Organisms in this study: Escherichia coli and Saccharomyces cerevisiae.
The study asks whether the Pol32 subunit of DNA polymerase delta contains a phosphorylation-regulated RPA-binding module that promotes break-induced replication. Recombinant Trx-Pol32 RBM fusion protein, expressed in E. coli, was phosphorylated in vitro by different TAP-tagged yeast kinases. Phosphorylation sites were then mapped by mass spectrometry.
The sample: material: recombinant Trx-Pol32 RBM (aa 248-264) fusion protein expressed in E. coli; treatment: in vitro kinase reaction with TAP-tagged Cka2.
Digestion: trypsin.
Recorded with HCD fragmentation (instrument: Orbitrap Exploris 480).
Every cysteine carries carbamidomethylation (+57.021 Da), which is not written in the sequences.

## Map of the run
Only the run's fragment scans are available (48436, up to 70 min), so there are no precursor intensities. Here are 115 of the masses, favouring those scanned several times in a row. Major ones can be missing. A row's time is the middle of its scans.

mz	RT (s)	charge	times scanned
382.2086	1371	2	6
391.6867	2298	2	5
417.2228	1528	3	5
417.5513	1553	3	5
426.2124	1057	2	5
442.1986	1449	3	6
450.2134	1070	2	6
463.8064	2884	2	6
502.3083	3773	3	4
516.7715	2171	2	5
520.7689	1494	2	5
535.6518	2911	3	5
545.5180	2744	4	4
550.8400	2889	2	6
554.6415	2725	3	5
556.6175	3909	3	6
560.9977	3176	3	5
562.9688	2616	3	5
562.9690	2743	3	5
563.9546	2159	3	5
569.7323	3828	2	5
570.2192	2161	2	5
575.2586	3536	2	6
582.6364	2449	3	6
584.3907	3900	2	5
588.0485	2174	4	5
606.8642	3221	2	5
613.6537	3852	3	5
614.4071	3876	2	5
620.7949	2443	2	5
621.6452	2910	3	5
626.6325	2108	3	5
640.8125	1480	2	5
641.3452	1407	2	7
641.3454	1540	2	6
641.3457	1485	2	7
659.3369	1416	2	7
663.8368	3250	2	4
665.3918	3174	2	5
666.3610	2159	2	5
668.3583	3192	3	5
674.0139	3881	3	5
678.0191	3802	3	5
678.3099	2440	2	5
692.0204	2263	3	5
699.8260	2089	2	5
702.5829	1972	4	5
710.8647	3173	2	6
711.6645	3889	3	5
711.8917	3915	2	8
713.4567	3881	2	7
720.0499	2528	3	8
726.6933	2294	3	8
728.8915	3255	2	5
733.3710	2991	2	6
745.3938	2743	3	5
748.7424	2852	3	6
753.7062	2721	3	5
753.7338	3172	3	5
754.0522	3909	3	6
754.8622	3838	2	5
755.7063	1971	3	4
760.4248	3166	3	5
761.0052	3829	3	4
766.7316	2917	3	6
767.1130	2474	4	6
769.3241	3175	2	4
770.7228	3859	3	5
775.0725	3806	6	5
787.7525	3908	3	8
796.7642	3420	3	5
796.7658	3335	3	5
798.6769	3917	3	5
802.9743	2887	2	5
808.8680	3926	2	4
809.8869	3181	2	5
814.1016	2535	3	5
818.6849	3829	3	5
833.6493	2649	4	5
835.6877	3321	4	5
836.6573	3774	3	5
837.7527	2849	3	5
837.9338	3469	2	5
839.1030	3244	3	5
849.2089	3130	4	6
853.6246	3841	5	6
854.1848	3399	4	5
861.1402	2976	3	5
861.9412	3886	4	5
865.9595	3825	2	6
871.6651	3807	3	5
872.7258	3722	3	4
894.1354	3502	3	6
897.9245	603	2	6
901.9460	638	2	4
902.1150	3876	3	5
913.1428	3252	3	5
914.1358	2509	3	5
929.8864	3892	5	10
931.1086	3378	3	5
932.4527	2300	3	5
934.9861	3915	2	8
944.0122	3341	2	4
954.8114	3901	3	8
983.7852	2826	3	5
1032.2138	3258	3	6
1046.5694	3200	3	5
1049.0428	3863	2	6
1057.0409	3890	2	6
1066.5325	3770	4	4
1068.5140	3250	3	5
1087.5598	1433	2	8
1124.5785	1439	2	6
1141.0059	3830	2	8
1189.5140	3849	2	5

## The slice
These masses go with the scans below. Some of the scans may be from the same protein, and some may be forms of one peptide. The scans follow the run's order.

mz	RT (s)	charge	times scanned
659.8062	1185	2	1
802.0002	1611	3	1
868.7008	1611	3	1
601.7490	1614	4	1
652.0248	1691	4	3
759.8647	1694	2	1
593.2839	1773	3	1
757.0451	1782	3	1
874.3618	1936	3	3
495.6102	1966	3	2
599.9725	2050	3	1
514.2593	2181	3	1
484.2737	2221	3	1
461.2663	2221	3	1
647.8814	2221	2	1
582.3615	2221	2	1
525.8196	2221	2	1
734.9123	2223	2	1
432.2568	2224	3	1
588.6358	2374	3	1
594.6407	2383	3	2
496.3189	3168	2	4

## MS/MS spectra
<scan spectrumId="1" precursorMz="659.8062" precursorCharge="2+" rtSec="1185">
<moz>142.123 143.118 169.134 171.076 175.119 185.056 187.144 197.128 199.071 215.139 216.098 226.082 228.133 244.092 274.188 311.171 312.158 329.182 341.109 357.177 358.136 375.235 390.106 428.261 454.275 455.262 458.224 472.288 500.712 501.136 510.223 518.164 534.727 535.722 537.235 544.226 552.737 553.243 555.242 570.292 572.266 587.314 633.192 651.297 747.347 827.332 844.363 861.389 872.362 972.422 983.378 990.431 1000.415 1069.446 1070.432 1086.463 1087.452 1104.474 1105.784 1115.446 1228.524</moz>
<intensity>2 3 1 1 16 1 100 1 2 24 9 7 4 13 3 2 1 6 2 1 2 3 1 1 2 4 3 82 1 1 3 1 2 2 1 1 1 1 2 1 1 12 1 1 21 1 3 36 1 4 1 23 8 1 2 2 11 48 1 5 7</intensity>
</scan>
Best match: TLNENCDPTVR
Certainty: 0.99
Source protein: UPF0047 protein YjbQ (yjbQ, P0AF49)
What each peak is:
ion	m/z
y1+	175.12
a2+	187.14
b2-H2O+	197.13
b2+	215.14
NE-CO internal	216.10
NE-H2O internal	226.08
LN internal	228.13
NE internal	244.09
y2+	274.19
b3-H2O+	311.17
b3-NH3+	312.16
b3+	329.18
LNE internal	357.18
NEN internal	358.14
y3+	375.24
NCD internal	390.11
y4-H2O+	454.28
y4-NH3+	455.26
b4+	458.22
y4+	472.29
NENC internal	518.16
y9-NH3++	544.23
y9++	552.74
y9++ isotope	553.24
b5-NH3+	555.24
y5-NH3+	570.29
b5+	572.27
y5+	587.31
p-NH3++	651.30
y6+	747.35
y7-NH3+	844.36
y7+	861.39
y8-H2O+	972.42
y8+	990.43
y9-H2O+	1086.46
y9-NH3+	1087.45
y9+	1104.47

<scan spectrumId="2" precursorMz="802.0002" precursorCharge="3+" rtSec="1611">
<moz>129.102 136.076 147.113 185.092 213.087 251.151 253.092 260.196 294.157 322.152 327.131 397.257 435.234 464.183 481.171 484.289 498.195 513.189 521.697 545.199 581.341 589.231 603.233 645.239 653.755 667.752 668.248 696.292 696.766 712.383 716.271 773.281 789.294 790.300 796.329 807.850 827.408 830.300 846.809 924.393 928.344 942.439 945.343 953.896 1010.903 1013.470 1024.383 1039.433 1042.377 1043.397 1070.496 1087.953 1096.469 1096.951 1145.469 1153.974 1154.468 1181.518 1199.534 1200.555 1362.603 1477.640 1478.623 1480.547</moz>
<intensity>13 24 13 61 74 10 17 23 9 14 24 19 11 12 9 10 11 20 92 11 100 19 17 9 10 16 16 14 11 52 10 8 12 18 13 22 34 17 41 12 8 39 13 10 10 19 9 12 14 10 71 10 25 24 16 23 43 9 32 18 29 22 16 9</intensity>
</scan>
Best match: PDNGNYEHDYEGADDMPSHIK
Certainty: 0.99
Source protein: UPF0047 protein YjbQ (yjbQ, P0AF49)
What each peak is:
ion	m/z
y1-H2O+	129.10
Imm-Y	136.08
y1+	147.11
a2+	185.09
b2+	213.09
HI internal	251.15
HD internal	253.09
y2+	260.20
PSH internal	322.15
b3+	327.13
y3+	397.26
PSHI internal	435.23
b8++	464.18
b5-NH3+	481.17
y4+	484.29
b5+	498.20
b9-NH3++	513.19
b9++	521.70
YEHD internal	545.20
y5+	581.34
b10++	603.23
b11++	667.75
b11++ isotope	668.25
y6+	712.38
b7-NH3+	773.28
b14++	789.29
b7+	790.30
p-NH3+++	796.33
y14++	807.85
y7+	827.41
b15++	846.81
y8+	942.44
y16++	953.90
y9+	1013.47
b9-H2O+	1024.38
y18++	1039.43
b9+	1042.38
y10+	1070.50
y19-NH3++	1087.95
y20-NH3++	1145.47
y20++	1153.97
y20++ isotope	1154.47
y11-H2O+	1181.52
y11+	1199.53
y12+	1362.60
y13+	1477.64

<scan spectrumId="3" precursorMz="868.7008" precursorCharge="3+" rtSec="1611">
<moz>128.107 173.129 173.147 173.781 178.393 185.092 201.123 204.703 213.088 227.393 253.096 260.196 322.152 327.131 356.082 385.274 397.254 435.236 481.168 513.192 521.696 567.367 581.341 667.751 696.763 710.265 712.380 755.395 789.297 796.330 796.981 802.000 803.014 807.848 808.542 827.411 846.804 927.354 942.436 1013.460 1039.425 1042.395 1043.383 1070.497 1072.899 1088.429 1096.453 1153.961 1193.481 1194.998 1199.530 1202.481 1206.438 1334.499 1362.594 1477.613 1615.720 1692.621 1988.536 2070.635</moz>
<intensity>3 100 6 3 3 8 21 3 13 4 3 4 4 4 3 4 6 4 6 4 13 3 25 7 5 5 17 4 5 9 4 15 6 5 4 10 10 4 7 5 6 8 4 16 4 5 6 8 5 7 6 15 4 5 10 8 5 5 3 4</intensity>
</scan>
Relative to scan 2, the neutral mass is about 200.10 Da heavier. The peaks in common include that scan's y9+, y10+, y11+, y12+, y13+, y14++, y18++ and y20++.
Best match: TVPDNGNYEHDYEGADDMPSHIK
Certainty: 0.99
Source protein: UPF0047 protein YjbQ (yjbQ, P0AF49)
What each peak is:
ion	m/z
a2+	173.13
PS internal	185.09
b2+	201.12
PD internal	213.09
y2+	260.20
PSH internal	322.15
PDN internal	327.13
y3+	397.25
PSHI internal	435.24
y5+	581.34
y6+	712.38
b14++	796.33
y21+++	802.00
y14++	807.85
y7+	827.41
y8+	942.44
y9+	1013.46
y18++	1039.43
y10+	1070.50
y19++	1096.45
y20++	1153.96
y21-H2O++	1193.48
y11+	1199.53
y21++	1202.48
y12+	1362.59
y13+	1477.61

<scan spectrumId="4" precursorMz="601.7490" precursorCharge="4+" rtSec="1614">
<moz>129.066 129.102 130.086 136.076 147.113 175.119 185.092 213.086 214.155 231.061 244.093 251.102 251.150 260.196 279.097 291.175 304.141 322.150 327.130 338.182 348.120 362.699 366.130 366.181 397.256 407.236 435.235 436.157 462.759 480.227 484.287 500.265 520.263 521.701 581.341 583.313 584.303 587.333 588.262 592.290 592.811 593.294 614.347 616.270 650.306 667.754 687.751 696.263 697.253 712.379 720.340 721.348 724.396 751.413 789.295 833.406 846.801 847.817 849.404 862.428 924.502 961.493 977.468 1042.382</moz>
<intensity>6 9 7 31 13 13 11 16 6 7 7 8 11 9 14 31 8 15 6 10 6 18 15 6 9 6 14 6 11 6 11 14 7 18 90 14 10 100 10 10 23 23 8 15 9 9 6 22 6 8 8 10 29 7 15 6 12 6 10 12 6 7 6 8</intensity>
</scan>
The same neutral mass as scan 2, at another charge and at about the same time. The peaks in common include that scan's b14++, b15++, y1+, y2+, y3+, y4+, y5+ and y6+.
Best match: PDNGNYEHDYEGADDMPSHIK
Certainty: 0.99
Source protein: UPF0047 protein YjbQ (yjbQ, P0AF49)
What each peak is:
ion	m/z
y1-H2O+	129.10
y1-NH3+	130.09
Imm-Y	136.08
y1+	147.11
a2+	185.09
b2+	213.09
GAD internal	244.09
y2+	260.20
y5++	291.18
PSH-H2O internal	304.14
PSH internal	322.15
b3+	327.13
SHI internal	338.18
y3+	397.26
PSHI internal	435.24
y4+	484.29
b9++	521.70
y5+	581.34
b11++	667.75
b12-NH3++	687.75
b12++	696.26
y6+	712.38
b14++	789.30
b15++	846.80
b9+	1042.38

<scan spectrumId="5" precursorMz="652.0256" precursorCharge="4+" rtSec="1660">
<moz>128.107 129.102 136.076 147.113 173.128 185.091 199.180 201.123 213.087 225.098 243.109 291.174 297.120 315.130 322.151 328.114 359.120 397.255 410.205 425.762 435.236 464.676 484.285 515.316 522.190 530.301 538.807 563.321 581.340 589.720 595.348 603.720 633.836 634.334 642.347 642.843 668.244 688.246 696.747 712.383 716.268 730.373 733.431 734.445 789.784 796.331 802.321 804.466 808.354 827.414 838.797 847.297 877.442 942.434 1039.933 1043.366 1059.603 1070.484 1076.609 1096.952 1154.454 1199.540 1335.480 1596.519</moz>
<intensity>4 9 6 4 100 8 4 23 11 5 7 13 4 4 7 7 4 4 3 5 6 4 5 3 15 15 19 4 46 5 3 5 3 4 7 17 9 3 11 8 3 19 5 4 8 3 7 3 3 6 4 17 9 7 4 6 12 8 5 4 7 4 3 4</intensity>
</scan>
Against scan 3, the neutral mass is about 0.99 Da heavier. The peaks in common include scan 3's b2+, y3+, y5+, y6+, y7+, y8+, y10+ and y11+. Moved by the same mass, divided by the ion's charge: that scan's y19++ to 1096.95, y20++ to 1154.45, y21+++ to 802.32.
Best match: TVPDN(deam)GNYEHDYEGADDMPSHIK
Certainty: 0.65
Competing matches: TVPDNGN(deam)YEHDYEGADDMPSHIK (0.30)
The peaks do not settle the modification site.
Source protein: UPF0047 protein YjbQ (yjbQ, P0AF49)
What each peak is under the best match:
ion	m/z
y1-H2O+	129.10
Imm-Y	136.08
y1+	147.11
a2+	173.13
PS internal	185.09
b2+	201.12
PD internal	213.09
SH internal	225.10
y5++	291.17
PSH internal	322.15
PDN(deam) internal	328.11
GADD internal	359.12
y3+	397.26
PSHI internal	435.24
y4+	484.29
y5-H2O+	563.32
y5+	581.34
y6+	712.38
y21+++	802.32
y7+	827.41
y8+	942.43
y10+	1070.48
y19++	1096.95
y20++	1154.45
y11+	1199.54

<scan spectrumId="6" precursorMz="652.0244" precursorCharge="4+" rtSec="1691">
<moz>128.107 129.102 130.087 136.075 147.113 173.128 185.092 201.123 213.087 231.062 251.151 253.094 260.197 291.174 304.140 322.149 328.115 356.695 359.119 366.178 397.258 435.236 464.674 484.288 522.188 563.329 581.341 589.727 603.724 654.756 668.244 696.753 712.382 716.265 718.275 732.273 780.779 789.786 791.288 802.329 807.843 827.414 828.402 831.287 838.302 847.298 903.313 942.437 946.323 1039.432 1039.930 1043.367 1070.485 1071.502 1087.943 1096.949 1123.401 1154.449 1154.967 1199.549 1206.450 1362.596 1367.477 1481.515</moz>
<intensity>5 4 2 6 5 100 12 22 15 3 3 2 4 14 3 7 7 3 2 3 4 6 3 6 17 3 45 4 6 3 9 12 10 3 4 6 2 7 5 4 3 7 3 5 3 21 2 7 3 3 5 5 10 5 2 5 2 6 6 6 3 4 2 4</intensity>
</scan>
Compared with scan 3, this peptide measures about 0.99 Da heavier. Recurring here: that scan's y6+, y7+, y8+, y10+, y11+, y12+, y14++ and y18++. Shifted by that mass, divided by the ion's charge: that scan's y19++ to 1096.95, y20++ to 1154.45, y21+++ to 802.33.
Best match: TVPDN(deam)GNYEHDYEGADDMPSHIK
Certainty: 0.85
Competing matches: TVPDNGN(deam)YEHDYEGADDMPSHIK (0.15)
The peaks do not settle the modification site.
Source protein: UPF0047 protein YjbQ (yjbQ, P0AF49)
What each peak is under the best match:
ion	m/z
y1-H2O+	129.10
y1-NH3+	130.09
Imm-Y	136.08
y1+	147.11
a2+	173.13
PS internal	185.09
b2+	201.12
PD internal	213.09
DN(deam) internal	231.06
HI internal	251.15
HD internal	253.09
y2+	260.20
y5++	291.17
PSH-H2O internal	304.14
PSH internal	322.15
PDN(deam) internal	328.12
y6++	356.70
GADD internal	359.12
y3+	397.26
PSHI internal	435.24
y4+	484.29
y5-H2O+	563.33
y5+	581.34
y6+	712.38
y21+++	802.33
y14++	807.84
y7+	827.41
y8+	942.44
y18++	1039.43
y18++ isotope	1039.93
y10+	1070.49
y19-H2O++	1087.94
y19++	1096.95
y20++	1154.45
y11+	1199.55
y12+	1362.60

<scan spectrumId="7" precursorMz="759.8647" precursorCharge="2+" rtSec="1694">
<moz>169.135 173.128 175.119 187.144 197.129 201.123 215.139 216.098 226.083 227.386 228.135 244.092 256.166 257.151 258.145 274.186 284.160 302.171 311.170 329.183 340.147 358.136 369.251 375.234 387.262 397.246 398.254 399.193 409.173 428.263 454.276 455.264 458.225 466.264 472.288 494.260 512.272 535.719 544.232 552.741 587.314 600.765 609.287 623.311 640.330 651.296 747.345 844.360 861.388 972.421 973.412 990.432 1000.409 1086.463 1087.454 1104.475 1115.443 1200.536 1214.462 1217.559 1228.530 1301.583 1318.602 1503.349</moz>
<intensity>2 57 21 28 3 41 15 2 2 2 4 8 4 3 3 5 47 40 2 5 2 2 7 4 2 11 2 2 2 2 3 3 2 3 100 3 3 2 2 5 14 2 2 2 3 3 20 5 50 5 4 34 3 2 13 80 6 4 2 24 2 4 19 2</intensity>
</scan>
Compared with scan 1, this peptide measures about 200.12 Da heavier. Recurring here: that scan's y3+, y4+, y5+, y6+, y7+, y8+, y9+ and y9++.
Best match: SLTLNENCDPTVR
Certainty: 0.99
Source protein: UPF0047 protein YjbQ (yjbQ, P0AF49)
What each peak is:
ion	m/z
a2+	173.13
y1+	175.12
LT-CO internal	187.14
LT-H2O internal	197.13
b2+	201.12
LT internal	215.14
NE-CO internal	216.10
NE-H2O internal	226.08
LN internal	228.14
NE internal	244.09
y2+	274.19
b3-H2O+	284.16
b3+	302.17
TLN-H2O internal	311.17
TLN internal	329.18
NEN internal	358.14
y3+	375.23
b4-H2O+	397.25
y4-H2O+	454.28
y4-NH3+	455.26
TLNE internal	458.23
y4+	472.29
b5-NH3+	512.27
y9-NH3++	544.23
y9++	552.74
y5+	587.31
y10-NH3++	600.77
y10++	609.29
b6-H2O+	640.33
y11-NH3++	651.30
y6+	747.35
y7-NH3+	844.36
y7+	861.39
y8-H2O+	972.42
y8-NH3+	973.41
y8+	990.43
y9-H2O+	1086.46
y9-NH3+	1087.45
y9+	1104.48
y10-NH3+	1200.54
y10+	1217.56
y11-NH3+	1301.58
y11+	1318.60

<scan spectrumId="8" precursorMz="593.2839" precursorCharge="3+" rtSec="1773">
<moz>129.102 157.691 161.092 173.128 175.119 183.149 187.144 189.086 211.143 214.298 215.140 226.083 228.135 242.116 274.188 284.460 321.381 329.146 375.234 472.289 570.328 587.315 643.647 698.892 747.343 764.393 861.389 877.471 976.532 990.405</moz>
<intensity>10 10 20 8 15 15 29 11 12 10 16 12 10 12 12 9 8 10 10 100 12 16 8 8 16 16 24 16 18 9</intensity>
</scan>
Compared with scan 7, this peptide measures about 259.12 Da heavier. The peaks in common include that scan's y1+, y2+, y3+, y4+, y5+, y6+ and y7+.
Best match: TSASLTLNENCDPTVR
Certainty: 0.99
Source protein: UPF0047 protein YjbQ (yjbQ, P0AF49)
What each peak is:
ion	m/z
a2+	161.09
y1+	175.12
LT-CO internal	187.14
b2+	189.09
LT internal	215.14
y4-NH3++	228.14
b3-H2O+	242.12
y2+	274.19
b4-H2O+	329.15
y3+	375.23
y4+	472.29
y5+	587.32
y6+	747.34
y7+	861.39

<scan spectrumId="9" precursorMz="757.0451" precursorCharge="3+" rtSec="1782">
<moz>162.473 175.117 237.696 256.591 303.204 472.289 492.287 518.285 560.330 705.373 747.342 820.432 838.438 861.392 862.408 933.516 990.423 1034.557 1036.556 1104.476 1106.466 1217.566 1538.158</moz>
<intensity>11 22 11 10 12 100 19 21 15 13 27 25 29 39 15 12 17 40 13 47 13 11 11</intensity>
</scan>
Relative to scan 8, this peptide measures about 491.28 Da heavier. The peaks in common include scan 8's y1+, y4+, y6+ and y7+.
Best match: LLQHTSASLTLNENCDPTVR
Certainty: 0.90
Source protein: UPF0047 protein YjbQ (yjbQ, P0AF49)
What each peak is:
ion	m/z
y1+	175.12
y4+	472.29
b4+	492.29
b10-NH3++	518.29
y6+	747.34
b8-H2O+	820.43
b8+	838.44
y7+	861.39
b9-H2O+	933.52
y8+	990.42
b10-H2O+	1034.56
y9+	1104.48
y10+	1217.57

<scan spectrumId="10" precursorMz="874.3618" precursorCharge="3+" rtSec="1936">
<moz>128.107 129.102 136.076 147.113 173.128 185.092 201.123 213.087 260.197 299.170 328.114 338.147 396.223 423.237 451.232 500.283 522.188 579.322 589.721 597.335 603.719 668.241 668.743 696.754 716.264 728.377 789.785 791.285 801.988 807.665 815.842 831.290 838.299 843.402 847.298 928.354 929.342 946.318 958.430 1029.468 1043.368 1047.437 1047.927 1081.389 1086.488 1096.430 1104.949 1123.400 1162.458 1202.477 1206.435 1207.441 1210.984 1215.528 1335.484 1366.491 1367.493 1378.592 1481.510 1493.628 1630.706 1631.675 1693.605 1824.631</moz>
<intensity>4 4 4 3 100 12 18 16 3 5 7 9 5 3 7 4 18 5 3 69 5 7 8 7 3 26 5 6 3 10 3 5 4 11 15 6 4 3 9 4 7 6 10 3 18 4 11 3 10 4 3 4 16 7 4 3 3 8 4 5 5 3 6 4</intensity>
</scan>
Relative to scan 6, this peptide measures about 16.00 Da heavier. Recurring here: scan 6's b2+, y1+ and y2+. Moved by the same mass, divided by the ion's charge: that scan's y4+ to 500.28, y5+ to 597.34, y5++ to 299.17, y6+ to 728.38, y7+ to 843.40.
Best match: TVPDNGN(deam)YEHDYEGADDMPSH(ox)IK
Certainty: 0.85
Competing matches: TVPDN(deam)GNYEHDYEGADDM(ox)PSHIK (0.05); TVPDNGN(deam)YEHDYEGADDMP(ox)SHIK (0.05)
The peaks do not settle the modification site.
Source protein: UPF0047 protein YjbQ (yjbQ, P0AF49)
What each peak is under the best match:
ion	m/z
y1-H2O+	129.10
Imm-Y	136.08
y1+	147.11
a2+	173.13
PS internal	185.09
b2+	201.12
PD internal	213.09
y2+	260.20
y5++	299.17
PSH(ox) internal	338.15
y3-NH3+	396.22
PSH(ox)I internal	451.23
y4+	500.28
y5-H2O+	579.32
y5+	597.34
y6+	728.38
y14++	815.84
y7+	843.40
y8+	958.43
y9+	1029.47
y18++	1047.93
y10+	1086.49
y19-NH3++	1096.43
y19++	1104.95
y20++	1162.46
y21-NH3++	1202.48
y21++	1210.98
y11+	1215.53
y12+	1378.59
y13+	1493.63

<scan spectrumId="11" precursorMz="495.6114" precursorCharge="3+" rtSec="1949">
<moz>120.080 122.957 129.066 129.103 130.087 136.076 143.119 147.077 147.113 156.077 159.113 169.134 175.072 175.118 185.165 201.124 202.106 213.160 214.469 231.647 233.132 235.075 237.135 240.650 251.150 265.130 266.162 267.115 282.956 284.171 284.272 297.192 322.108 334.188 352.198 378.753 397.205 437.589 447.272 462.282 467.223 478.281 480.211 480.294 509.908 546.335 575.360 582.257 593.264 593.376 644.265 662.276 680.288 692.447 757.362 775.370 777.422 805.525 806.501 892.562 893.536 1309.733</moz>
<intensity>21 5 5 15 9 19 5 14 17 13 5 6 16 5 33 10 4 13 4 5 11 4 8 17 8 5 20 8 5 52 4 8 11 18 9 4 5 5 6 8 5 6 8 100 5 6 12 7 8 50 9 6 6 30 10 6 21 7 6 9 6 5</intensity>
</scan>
Best match: SSM(ox)LGTSLVLPVHK
Certainty: 0.99
Source protein: UPF0047 protein YjbQ (yjbQ, P0AF49)
What each peak is:
ion	m/z
y1-H2O+	129.10
y1-NH3+	130.09
a2+	147.08
y1+	147.11
b2+	175.07
LV-CO internal	185.17
SL internal	201.12
LV internal	213.16
SM(ox) internal	235.08
VH internal	237.14
y4++	240.65
y2-H2O+	266.16
y2+	284.17
y5++	297.19
b3+	322.11
PVH internal	334.19
y12+++	437.59
LPVH internal	447.27
y4-H2O+	462.28
y4+	480.29
b6+	593.26
y5+	593.38
b7-H2O+	662.28
b7+	680.29
y6+	692.45
b8-H2O+	775.37
y7+	805.53
y8+	892.56

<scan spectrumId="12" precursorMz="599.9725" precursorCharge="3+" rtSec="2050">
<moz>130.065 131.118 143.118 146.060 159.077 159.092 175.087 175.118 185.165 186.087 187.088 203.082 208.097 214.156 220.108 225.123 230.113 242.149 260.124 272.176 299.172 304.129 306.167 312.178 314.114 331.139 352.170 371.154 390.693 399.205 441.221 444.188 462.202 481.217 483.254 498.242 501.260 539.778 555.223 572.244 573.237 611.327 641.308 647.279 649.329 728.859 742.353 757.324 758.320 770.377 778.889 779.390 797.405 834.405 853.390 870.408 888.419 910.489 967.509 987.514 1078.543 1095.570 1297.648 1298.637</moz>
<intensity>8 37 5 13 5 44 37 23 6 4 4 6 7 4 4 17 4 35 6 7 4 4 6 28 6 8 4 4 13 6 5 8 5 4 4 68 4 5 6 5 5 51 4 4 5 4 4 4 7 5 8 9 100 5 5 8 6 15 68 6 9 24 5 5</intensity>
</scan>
Best match: IQTGTW(ox)QGIWLGEHR
Certainty: 0.90
Source protein: UPF0047 protein YjbQ (yjbQ, P0AF49)
What each peak is:
ion	m/z
TG internal	159.08
Imm-W	159.09
y1+	175.12
QG internal	186.09
a2+	214.16
b2-NH3+	225.12
QT internal	230.11
b2+	242.15
TGT internal	260.12
QGI internal	299.17
TW(ox) internal	304.13
y5++	306.17
y2+	312.18
W(ox)Q internal	331.14
y6-NH3++	390.69
y6++	399.21
y3+	441.22
y4-NH3+	481.22
b5-H2O+	483.25
y4+	498.24
b5+	501.26
y9-NH3++	539.78
y5+	611.33
y10++	649.33
y13-NH3++	770.38
y13++	778.89
y6-H2O+	779.39
y6+	797.41
y14-NH3++	834.41
b8-H2O+	870.41
b8+	888.42
y7+	910.49
y8+	967.51
y9-NH3+	1078.54
y9+	1095.57
y10+	1297.65

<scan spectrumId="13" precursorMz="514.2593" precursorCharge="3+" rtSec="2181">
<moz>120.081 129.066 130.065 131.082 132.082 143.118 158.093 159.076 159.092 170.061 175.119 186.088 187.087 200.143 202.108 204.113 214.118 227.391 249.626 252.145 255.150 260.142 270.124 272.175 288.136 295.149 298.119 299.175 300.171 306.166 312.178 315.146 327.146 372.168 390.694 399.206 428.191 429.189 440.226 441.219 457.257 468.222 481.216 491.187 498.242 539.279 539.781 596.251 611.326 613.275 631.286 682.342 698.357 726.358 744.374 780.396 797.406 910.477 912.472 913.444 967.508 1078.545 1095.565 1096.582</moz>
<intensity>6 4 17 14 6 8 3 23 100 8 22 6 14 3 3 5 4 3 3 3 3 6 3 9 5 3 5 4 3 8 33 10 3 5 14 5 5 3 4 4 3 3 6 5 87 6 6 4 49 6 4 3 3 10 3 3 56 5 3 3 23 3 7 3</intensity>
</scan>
Against scan 12, this peptide measures about 257.14 Da lighter. Recurring here: that scan's y4+, y5+, y5++, y6+, y6++, y7+, y8+ and y9+. Moved by the same mass: that scan's b8+ to 631.29 (b6+ here).
Best match: TGTWQGIWLGEHR
Certainty: 0.99
Source protein: UPF0047 protein YjbQ (yjbQ, P0AF49)
What each peak is:
ion	m/z
a2+	131.08
y1-NH3+	158.09
b2+	159.08
Imm-W	159.09
y1+	175.12
QG internal	186.09
y4++	249.63
TW-CO internal	260.14
TW-H2O internal	270.12
IW-CO internal	272.18
TW internal	288.14
y2-NH3+	295.15
IW internal	300.17
y5++	306.17
y2+	312.18
WQ internal	315.15
WQG internal	372.17
y6-NH3++	390.69
y6++	399.21
b4-H2O+	428.19
y3+	441.22
y4-NH3+	481.22
y4+	498.24
y9-H2O++	539.28
y9-NH3++	539.78
y5+	611.33
b6-H2O+	613.28
b6+	631.29
b7-H2O+	726.36
b7+	744.37
y6+	797.41
y7+	910.48
y8+	967.51
y9-NH3+	1078.55
y9+	1095.57

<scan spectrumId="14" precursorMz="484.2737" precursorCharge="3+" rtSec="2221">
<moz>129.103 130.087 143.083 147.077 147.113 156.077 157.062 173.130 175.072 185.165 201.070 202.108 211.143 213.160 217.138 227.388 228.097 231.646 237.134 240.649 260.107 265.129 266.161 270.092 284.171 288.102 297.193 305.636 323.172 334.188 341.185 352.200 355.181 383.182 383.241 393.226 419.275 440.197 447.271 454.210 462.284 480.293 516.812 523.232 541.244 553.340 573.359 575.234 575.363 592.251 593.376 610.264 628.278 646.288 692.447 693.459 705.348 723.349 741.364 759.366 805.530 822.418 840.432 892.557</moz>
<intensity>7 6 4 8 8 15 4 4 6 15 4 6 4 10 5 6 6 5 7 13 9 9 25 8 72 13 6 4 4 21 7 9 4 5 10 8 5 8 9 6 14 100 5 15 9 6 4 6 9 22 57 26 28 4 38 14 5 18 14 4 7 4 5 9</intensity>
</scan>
Against scan 11, the neutral mass is about 34.01 Da lighter. Recurring here: scan 11's y2+, y4+, y4++, y5+, y5++, y6+, y7+ and y8+. Shifted by that mass: scan 11's b7+ to 646.29.
Best match: SSMLGT(-h2o)SLVLPVHK
Certainty: 0.65
Competing matches: S(-h2o)SMLGTSLVLPVHK (0.10); SS(-h2o)MLGTSLVLPVHK (0.10)
The peaks do not settle the modification site.
Source protein: UPF0047 protein YjbQ (yjbQ, P0AF49)
What each peak is under the best match:
ion	m/z
y1-H2O+	129.10
y1-NH3+	130.09
a2+	147.08
y1+	147.11
b2-H2O+	157.06
b2+	175.07
LV-CO internal	185.17
LP internal	211.14
LV internal	213.16
GT(-h2o)S internal	228.10
VH internal	237.13
y4++	240.65
y2-H2O+	266.16
y2+	284.17
b3-H2O+	288.10
y5++	297.19
PVH internal	334.19
LGT(-h2o)S internal	341.19
y3+	383.24
LPVH internal	447.27
y4-H2O+	462.28
y4+	480.29
y10++	516.81
b6-H2O+	541.24
y11++	573.36
y5+	593.38
b7-H2O+	628.28
b7+	646.29
y6+	692.45
b8-H2O+	741.36
b8+	759.37
y7+	805.53
b9-H2O+	840.43
y8+	892.56

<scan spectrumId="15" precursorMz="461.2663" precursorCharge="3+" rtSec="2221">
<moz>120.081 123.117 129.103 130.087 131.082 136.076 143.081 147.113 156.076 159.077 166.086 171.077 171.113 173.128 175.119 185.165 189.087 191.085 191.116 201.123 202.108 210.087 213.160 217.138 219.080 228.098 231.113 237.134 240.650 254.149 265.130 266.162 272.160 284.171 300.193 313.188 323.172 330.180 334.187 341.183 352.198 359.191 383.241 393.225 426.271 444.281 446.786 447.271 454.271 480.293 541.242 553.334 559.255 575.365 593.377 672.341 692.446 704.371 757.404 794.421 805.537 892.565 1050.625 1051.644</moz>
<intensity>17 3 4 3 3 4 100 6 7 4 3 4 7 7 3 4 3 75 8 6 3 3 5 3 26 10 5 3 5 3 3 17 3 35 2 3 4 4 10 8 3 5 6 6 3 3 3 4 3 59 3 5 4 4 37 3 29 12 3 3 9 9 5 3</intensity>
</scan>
Relative to scan 11, this peptide measures about 103.04 Da lighter. Shared peaks include scan 11's y1+, y2+, y4+, y4++, y5+, y6+, y7+ and y8+. Shifted by that mass: scan 11's b3+ to 219.08 (b2+ here).
Best match: SMLGTSLVLPVHK
Certainty: 0.99
Source protein: UPF0047 protein YjbQ (yjbQ, P0AF49)
What each peak is:
ion	m/z
y1-H2O+	129.10
y1-NH3+	130.09
GT-CO internal	131.08
y1+	147.11
GT internal	159.08
TS-H2O internal	171.08
LG internal	171.11
SL-CO internal	173.13
LV-CO internal	185.17
TS internal	189.09
a2+	191.09
SL internal	201.12
LV internal	213.16
b2+	219.08
VH internal	237.13
y4++	240.65
LGT-H2O internal	254.15
y2-H2O+	266.16
LGT internal	272.16
y2+	284.17
SLV internal	300.19
PVH internal	334.19
LGTS internal	359.19
y3+	383.24
y8++	446.79
LPVH internal	447.27
y4+	480.29
b6-H2O+	559.26
y5+	593.38
b7-H2O+	672.34
y6+	692.45
y7+	805.54
y8+	892.57
y10+	1050.63

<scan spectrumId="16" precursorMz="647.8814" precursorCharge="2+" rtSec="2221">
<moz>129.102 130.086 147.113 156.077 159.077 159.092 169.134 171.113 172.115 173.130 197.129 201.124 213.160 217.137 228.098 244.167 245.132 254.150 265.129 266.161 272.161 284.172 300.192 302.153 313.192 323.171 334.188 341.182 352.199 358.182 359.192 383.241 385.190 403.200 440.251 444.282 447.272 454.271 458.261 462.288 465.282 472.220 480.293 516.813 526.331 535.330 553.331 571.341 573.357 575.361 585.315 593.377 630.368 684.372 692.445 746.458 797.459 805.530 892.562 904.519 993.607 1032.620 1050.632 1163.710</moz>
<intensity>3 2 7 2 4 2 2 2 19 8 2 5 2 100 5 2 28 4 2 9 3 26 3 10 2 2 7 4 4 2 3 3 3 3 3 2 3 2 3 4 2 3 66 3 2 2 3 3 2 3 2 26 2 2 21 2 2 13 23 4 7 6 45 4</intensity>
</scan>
Against scan 15, the neutral mass is about 87.03 Da lighter. Recurring here: scan 15's y2+, y3+, y4+, y5+, y6+, y7+, y8+ and y10+.
Best match: MLGTSLVLPVHK
Certainty: 0.99
Source protein: UPF0047 protein YjbQ (yjbQ, P0AF49)
What each peak is:
ion	m/z
y1-H2O+	129.10
y1-NH3+	130.09
y1+	147.11
GT internal	159.08
PV-CO internal	169.13
LG internal	171.11
SL-CO internal	173.13
PV internal	197.13
SL internal	201.12
LV internal	213.16
a2+	217.14
b2+	245.13
LGT-H2O internal	254.15
y2-H2O+	266.16
LGT internal	272.16
y2+	284.17
SLV internal	300.19
b3+	302.15
PVH internal	334.19
LGTS internal	359.19
y3+	383.24
b4-H2O+	385.19
b4+	403.20
LPVH internal	447.27
b5-H2O+	472.22
y4+	480.29
y10-H2O++	516.81
y11-H2O++	573.36
y5+	593.38
b7-H2O+	684.37
y6+	692.45
b8-H2O+	797.46
y7+	805.53
y8+	892.56
y9+	993.61
y10-H2O+	1032.62
y10+	1050.63
y11+	1163.71

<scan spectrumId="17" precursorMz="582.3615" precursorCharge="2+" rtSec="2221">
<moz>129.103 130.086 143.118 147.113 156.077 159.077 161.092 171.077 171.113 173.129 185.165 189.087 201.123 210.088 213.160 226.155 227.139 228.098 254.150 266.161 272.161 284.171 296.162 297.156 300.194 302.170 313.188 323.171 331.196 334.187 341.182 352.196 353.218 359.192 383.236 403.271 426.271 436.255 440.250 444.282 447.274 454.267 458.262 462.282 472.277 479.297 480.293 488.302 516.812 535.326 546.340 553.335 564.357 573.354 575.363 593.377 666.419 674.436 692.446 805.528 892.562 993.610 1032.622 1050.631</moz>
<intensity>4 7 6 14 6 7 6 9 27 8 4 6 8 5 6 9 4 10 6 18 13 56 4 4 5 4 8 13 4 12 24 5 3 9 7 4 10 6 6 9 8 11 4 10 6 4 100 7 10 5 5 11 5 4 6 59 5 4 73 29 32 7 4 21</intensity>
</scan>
Relative to scan 16, this peptide measures about 131.04 Da lighter. The peaks in common include that scan's y3+, y4+, y5+, y6+, y7+, y8+, y9+ and y10+. Shifted by that mass: scan 16's b3+ to 171.11 (b2+ here), b4+ to 272.16 (b3+ here).
Best match: LGTSLVLPVHK
Certainty: 0.99
Source protein: UPF0047 protein YjbQ (yjbQ, P0AF49)
What each peak is:
ion	m/z
y1-H2O+	129.10
y1-NH3+	130.09
a2+	143.12
y1+	147.11
GT internal	159.08
TS-CO internal	161.09
TS-H2O internal	171.08
b2+	171.11
SL-CO internal	173.13
LV-CO internal	185.17
TS internal	189.09
SL internal	201.12
LV internal	213.16
b3-H2O+	254.15
y2-H2O+	266.16
b3+	272.16
y2+	284.17
SLV internal	300.19
TSL internal	302.17
a4+	331.20
PVH internal	334.19
b4-H2O+	341.18
b4+	359.19
y3+	383.24
y7++	403.27
a5+	444.28
LPVH internal	447.27
b5-H2O+	454.27
y4-H2O+	462.28
b5+	472.28
y4+	480.29
y9-H2O++	488.30
y10-H2O++	516.81
b6-H2O+	553.34
p-H2O++	573.35
y5+	593.38
b7-H2O+	666.42
y6+	692.45
y7+	805.53
y8+	892.56
y9+	993.61
y10-H2O+	1032.62
y10+	1050.63

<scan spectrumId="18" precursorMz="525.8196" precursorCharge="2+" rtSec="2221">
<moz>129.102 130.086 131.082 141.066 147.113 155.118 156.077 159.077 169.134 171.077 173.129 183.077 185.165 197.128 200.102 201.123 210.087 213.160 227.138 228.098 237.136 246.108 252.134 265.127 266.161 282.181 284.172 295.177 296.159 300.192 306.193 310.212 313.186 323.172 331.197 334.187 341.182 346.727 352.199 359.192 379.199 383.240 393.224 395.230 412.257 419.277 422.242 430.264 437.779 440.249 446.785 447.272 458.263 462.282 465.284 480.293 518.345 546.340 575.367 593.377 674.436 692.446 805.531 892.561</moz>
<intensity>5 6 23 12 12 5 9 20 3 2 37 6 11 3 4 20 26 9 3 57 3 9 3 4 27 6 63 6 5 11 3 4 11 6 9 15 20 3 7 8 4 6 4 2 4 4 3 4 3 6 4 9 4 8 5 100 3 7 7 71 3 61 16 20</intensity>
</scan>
Against scan 17, this peptide measures about 113.08 Da lighter. Shared peaks include that scan's y1+, y2+, y3+, y4+, y5+, y6+, y7+ and y8+. Moved by the same mass, divided by the ion's charge: that scan's b3+ to 159.08 (b2+ here), b4+ to 246.11 (b3+ here), b5+ to 359.19 (b4+ here), y7++ to 346.73 (y6++ here).
Best match: GTSLVLPVHK
Certainty: 0.99
Source protein: UPF0047 protein YjbQ (yjbQ, P0AF49)
What each peak is:
ion	m/z
y1-H2O+	129.10
y1-NH3+	130.09
a2+	131.08
b2-H2O+	141.07
y1+	147.11
b2+	159.08
PV-CO internal	169.13
SL-CO internal	173.13
LV-CO internal	185.17
PV internal	197.13
SL internal	201.12
LV internal	213.16
b3-H2O+	228.10
VH internal	237.14
b3+	246.11
y2-H2O+	266.16
SLV-H2O internal	282.18
y2+	284.17
SLV internal	300.19
VLP internal	310.21
a4+	331.20
PVH internal	334.19
b4-H2O+	341.18
y6++	346.73
b4+	359.19
y3+	383.24
a5+	430.26
y8-H2O++	437.78
b5-H2O+	440.25
y8++	446.79
LPVH internal	447.27
b5+	458.26
y4-H2O+	462.28
y4+	480.29
y5+	593.38
y6+	692.45
y7+	805.53
y8+	892.56

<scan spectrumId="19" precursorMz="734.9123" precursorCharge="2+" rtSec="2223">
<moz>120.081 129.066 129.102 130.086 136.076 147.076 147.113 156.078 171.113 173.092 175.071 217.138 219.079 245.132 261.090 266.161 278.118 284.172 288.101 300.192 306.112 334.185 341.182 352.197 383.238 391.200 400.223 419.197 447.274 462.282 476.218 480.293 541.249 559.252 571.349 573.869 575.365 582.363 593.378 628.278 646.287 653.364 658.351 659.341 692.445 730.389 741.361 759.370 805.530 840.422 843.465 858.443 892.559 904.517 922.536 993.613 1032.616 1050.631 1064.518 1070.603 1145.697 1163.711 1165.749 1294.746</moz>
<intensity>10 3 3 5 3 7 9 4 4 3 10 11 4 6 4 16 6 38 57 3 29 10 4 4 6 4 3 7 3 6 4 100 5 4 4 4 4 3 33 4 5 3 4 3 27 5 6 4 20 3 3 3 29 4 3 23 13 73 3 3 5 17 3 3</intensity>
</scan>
Compared with scan 11, this peptide measures about 16.00 Da lighter. Recurring here: scan 11's b2+, y1+, y2+, y4+, y5+, y6+, y7+ and y8+. Shifted by that mass: scan 11's b3+ to 306.11.
Best match: SSMLGTSLVLPVHK
Certainty: 0.99
Source protein: UPF0047 protein YjbQ (yjbQ, P0AF49)
What each peak is:
ion	m/z
y1-H2O+	129.10
y1-NH3+	130.09
a2+	147.08
y1+	147.11
LG internal	171.11
b2+	175.07
ML-CO internal	217.14
SM internal	219.08
ML internal	245.13
y2-H2O+	266.16
a3+	278.12
y2+	284.17
b3-H2O+	288.10
SLV internal	300.19
b3+	306.11
PVH internal	334.19
y3+	383.24
a4+	391.20
b4+	419.20
LPVH internal	447.27
y4-H2O+	462.28
b5+	476.22
y4+	480.29
b6-H2O+	559.25
y11++	582.36
y5+	593.38
b7-H2O+	646.29
y6+	692.45
b8-H2O+	759.37
y7+	805.53
b9-H2O+	858.44
y8+	892.56
y9+	993.61
y10-H2O+	1032.62
y10+	1050.63
y11-H2O+	1145.70
y11+	1163.71
y12+	1294.75

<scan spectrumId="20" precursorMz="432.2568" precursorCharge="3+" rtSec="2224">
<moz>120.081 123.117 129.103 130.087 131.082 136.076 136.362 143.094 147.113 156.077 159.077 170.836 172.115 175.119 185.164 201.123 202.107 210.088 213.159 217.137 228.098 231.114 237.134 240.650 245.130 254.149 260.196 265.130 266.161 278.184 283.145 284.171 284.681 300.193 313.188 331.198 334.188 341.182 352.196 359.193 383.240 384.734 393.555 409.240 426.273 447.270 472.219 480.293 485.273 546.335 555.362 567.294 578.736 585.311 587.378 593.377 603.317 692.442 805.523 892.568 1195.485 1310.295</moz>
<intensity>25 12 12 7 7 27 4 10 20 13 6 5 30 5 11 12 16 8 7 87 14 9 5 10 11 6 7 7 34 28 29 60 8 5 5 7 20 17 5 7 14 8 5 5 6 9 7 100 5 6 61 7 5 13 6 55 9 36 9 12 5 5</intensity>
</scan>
Same neutral mass as scan 16, at another charge and at about the same time. Shared peaks include that scan's y1+, y2+, y3+, y4+, y5+, y6+, y7+ and y8+.
Best match: MLGTSLVLPVHK
Certainty: 0.99
Source protein: UPF0047 protein YjbQ (yjbQ, P0AF49)
What each peak is:
ion	m/z
y1-H2O+	129.10
y1-NH3+	130.09
GT-CO internal	131.08
y1+	147.11
GT internal	159.08
LV-CO internal	185.16
SL internal	201.12
LV internal	213.16
a2+	217.14
VH internal	237.13
y4++	240.65
b2+	245.13
y2-H2O+	266.16
y2+	284.17
SLV internal	300.19
PVH internal	334.19
LGTS internal	359.19
y3+	383.24
LPVH internal	447.27
b5-H2O+	472.22
y4+	480.29
b6-H2O+	585.31
y5+	593.38
b6+	603.32
y6+	692.44
y7+	805.52
y8+	892.57

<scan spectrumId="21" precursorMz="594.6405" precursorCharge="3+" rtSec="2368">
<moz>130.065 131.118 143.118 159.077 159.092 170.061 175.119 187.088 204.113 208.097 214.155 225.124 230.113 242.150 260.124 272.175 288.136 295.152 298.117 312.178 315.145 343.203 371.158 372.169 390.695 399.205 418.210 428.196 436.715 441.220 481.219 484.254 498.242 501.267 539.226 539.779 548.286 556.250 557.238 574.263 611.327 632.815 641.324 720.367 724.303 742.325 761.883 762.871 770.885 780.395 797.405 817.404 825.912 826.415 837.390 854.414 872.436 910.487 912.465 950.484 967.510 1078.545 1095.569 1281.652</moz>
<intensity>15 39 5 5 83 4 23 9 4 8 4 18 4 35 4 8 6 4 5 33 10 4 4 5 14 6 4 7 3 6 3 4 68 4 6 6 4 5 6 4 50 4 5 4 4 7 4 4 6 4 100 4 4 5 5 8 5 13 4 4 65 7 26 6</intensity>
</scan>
Compared with scan 12, the neutral mass is about 16.00 Da lighter. Shared peaks include that scan's y3+, y4+, y5+, y6+, y6++, y7+, y8+ and y9+. Shifted by that mass, divided by the ion's charge: scan 12's b8+ to 872.44, y10+ to 1281.65, y10++ to 641.32, y13++ to 770.89.
Best match: IQTGTWQGIWLGEHR
Certainty: 0.99
Source protein: UPF0047 protein YjbQ (yjbQ, P0AF49)
What each peak is:
ion	m/z
TG internal	159.08
Imm-W	159.09
y1+	175.12
a2+	214.16
b2-NH3+	225.12
QT internal	230.11
b2+	242.15
TGT internal	260.12
TW internal	288.14
y2-NH3+	295.15
y2+	312.18
WQ internal	315.15
WQG internal	372.17
y6-NH3++	390.70
y6++	399.21
y3+	441.22
y4-NH3+	481.22
y8++	484.25
y4+	498.24
b5+	501.27
y9-NH3++	539.78
y9++	548.29
y5+	611.33
y10-NH3++	632.82
y10++	641.32
y12++	720.37
y13-H2O++	761.88
y13++	770.89
y6+	797.41
y14-H2O++	825.91
y14-H2O++ isotope	826.42
b8-H2O+	854.41
b8+	872.44
y7+	910.49
y8-NH3+	950.48
y8+	967.51
y9-NH3+	1078.55
y9+	1095.57
y10+	1281.65

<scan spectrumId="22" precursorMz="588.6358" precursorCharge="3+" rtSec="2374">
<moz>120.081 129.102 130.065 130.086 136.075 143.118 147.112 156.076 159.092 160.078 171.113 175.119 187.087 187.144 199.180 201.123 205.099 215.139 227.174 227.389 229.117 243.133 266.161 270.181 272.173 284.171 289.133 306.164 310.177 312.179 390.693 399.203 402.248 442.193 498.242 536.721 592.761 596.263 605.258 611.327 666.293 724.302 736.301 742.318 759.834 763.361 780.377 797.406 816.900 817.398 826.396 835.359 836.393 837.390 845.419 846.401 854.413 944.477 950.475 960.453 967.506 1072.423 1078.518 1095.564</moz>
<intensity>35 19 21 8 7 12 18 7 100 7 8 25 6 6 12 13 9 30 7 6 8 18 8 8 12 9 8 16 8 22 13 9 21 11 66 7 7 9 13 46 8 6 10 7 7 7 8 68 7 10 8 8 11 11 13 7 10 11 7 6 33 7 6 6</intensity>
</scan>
Best match: IQT(-h2o)GTWQGIWLGEHR
Certainty: 0.45
Competing matches: IQTGT(-h2o)WQGIWLGEHR (0.40)
The peaks do not settle the modification site.
Source protein: UPF0047 protein YjbQ (yjbQ, P0AF49)
What each peak is under the best match:
ion	m/z
GI-CO internal	143.12
Imm-W	159.09
GI internal	171.11
y1+	175.12
y5++	306.16
y2+	312.18
y6-NH3++	390.69
y6++	399.20
y4+	498.24
y5+	611.33
b7-NH3+	780.38
b7+	797.41
y14-H2O++	816.90
y14-NH3++	817.40
b8-H2O+	836.39
b8-NH3+	837.39
b8+	854.41
b9-NH3+	950.48
b9+	967.51
y9+	1095.56

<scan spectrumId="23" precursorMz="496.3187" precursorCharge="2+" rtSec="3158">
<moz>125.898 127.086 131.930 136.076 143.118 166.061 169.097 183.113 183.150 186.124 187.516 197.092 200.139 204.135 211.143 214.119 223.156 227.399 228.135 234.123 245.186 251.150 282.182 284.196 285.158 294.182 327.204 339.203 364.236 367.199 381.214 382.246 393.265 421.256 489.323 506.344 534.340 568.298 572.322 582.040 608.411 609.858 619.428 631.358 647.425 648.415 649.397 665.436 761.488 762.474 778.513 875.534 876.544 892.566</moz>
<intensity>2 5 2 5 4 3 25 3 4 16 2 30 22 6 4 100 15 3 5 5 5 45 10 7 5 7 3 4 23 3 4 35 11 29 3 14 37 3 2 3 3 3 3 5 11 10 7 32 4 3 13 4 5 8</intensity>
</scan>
Best match: VNIGLLHLL
Certainty: 0.99
Source protein: UPF0047 protein YjbQ (yjbQ, P0AF49)
What each peak is:
ion	m/z
a2+	186.12
b2-NH3+	197.09
NI-CO internal	200.14
b2+	214.12
LH-CO internal	223.16
NI internal	228.14
y2+	245.19
LH internal	251.15
IGL internal	284.20
NIG internal	285.16
b3+	327.20
y3-H2O+	364.24
b4-NH3+	367.20
y3+	382.25
GLLH internal	421.26
y5+	608.41
y6+	665.44
y7+	778.51
y8-NH3+	875.53
y8+	892.57

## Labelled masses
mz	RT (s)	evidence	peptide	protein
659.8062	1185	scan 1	TLNENCDPTVR	yjbQ
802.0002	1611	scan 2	PDNGNYEHDYEGADDMPSHIK	yjbQ
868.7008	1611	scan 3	TVPDNGNYEHDYEGADDMPSHIK	yjbQ
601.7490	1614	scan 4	PDNGNYEHDYEGADDMPSHIK	yjbQ
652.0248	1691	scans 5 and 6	TVPDN(deam)GNYEHDYEGADDMPSHIK (site uncertain)	yjbQ
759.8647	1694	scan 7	SLTLNENCDPTVR	yjbQ
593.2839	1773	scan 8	TSASLTLNENCDPTVR	yjbQ
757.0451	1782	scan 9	LLQHTSASLTLNENCDPTVR	yjbQ
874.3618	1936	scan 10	TVPDNGN(deam)YEHDYEGADDMPSH(ox)IK (site uncertain)	yjbQ
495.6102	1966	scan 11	SSM(ox)LGTSLVLPVHK	yjbQ
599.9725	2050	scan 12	IQTGTW(ox)QGIWLGEHR	yjbQ
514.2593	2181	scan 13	TGTWQGIWLGEHR	yjbQ
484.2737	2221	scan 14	SSMLGT(-h2o)SLVLPVHK (site uncertain)	yjbQ
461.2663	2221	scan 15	SMLGTSLVLPVHK	yjbQ
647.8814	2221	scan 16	MLGTSLVLPVHK	yjbQ
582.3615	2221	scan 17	LGTSLVLPVHK	yjbQ
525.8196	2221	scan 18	GTSLVLPVHK	yjbQ
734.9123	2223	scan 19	SSMLGTSLVLPVHK	yjbQ
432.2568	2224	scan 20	MLGTSLVLPVHK	yjbQ
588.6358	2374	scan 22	IQT(-h2o)GTWQGIWLGEHR (site uncertain)	yjbQ
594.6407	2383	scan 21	IQTGTWQGIWLGEHR	yjbQ
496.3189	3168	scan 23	VNIGLLHLL	yjbQ

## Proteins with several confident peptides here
- Scans 1, 2, 3, 4, 5, 6, 7, 8, 9, 10, 11, 12, 13, 14, 15, 16, 17, 18, 19, 20, 21, 22 and 23: 14 peptides of UPF0047 protein YjbQ (yjbQ, P0AF49). These scans cover residues 33-60, 70-106 and 109-123 of its 138 residues.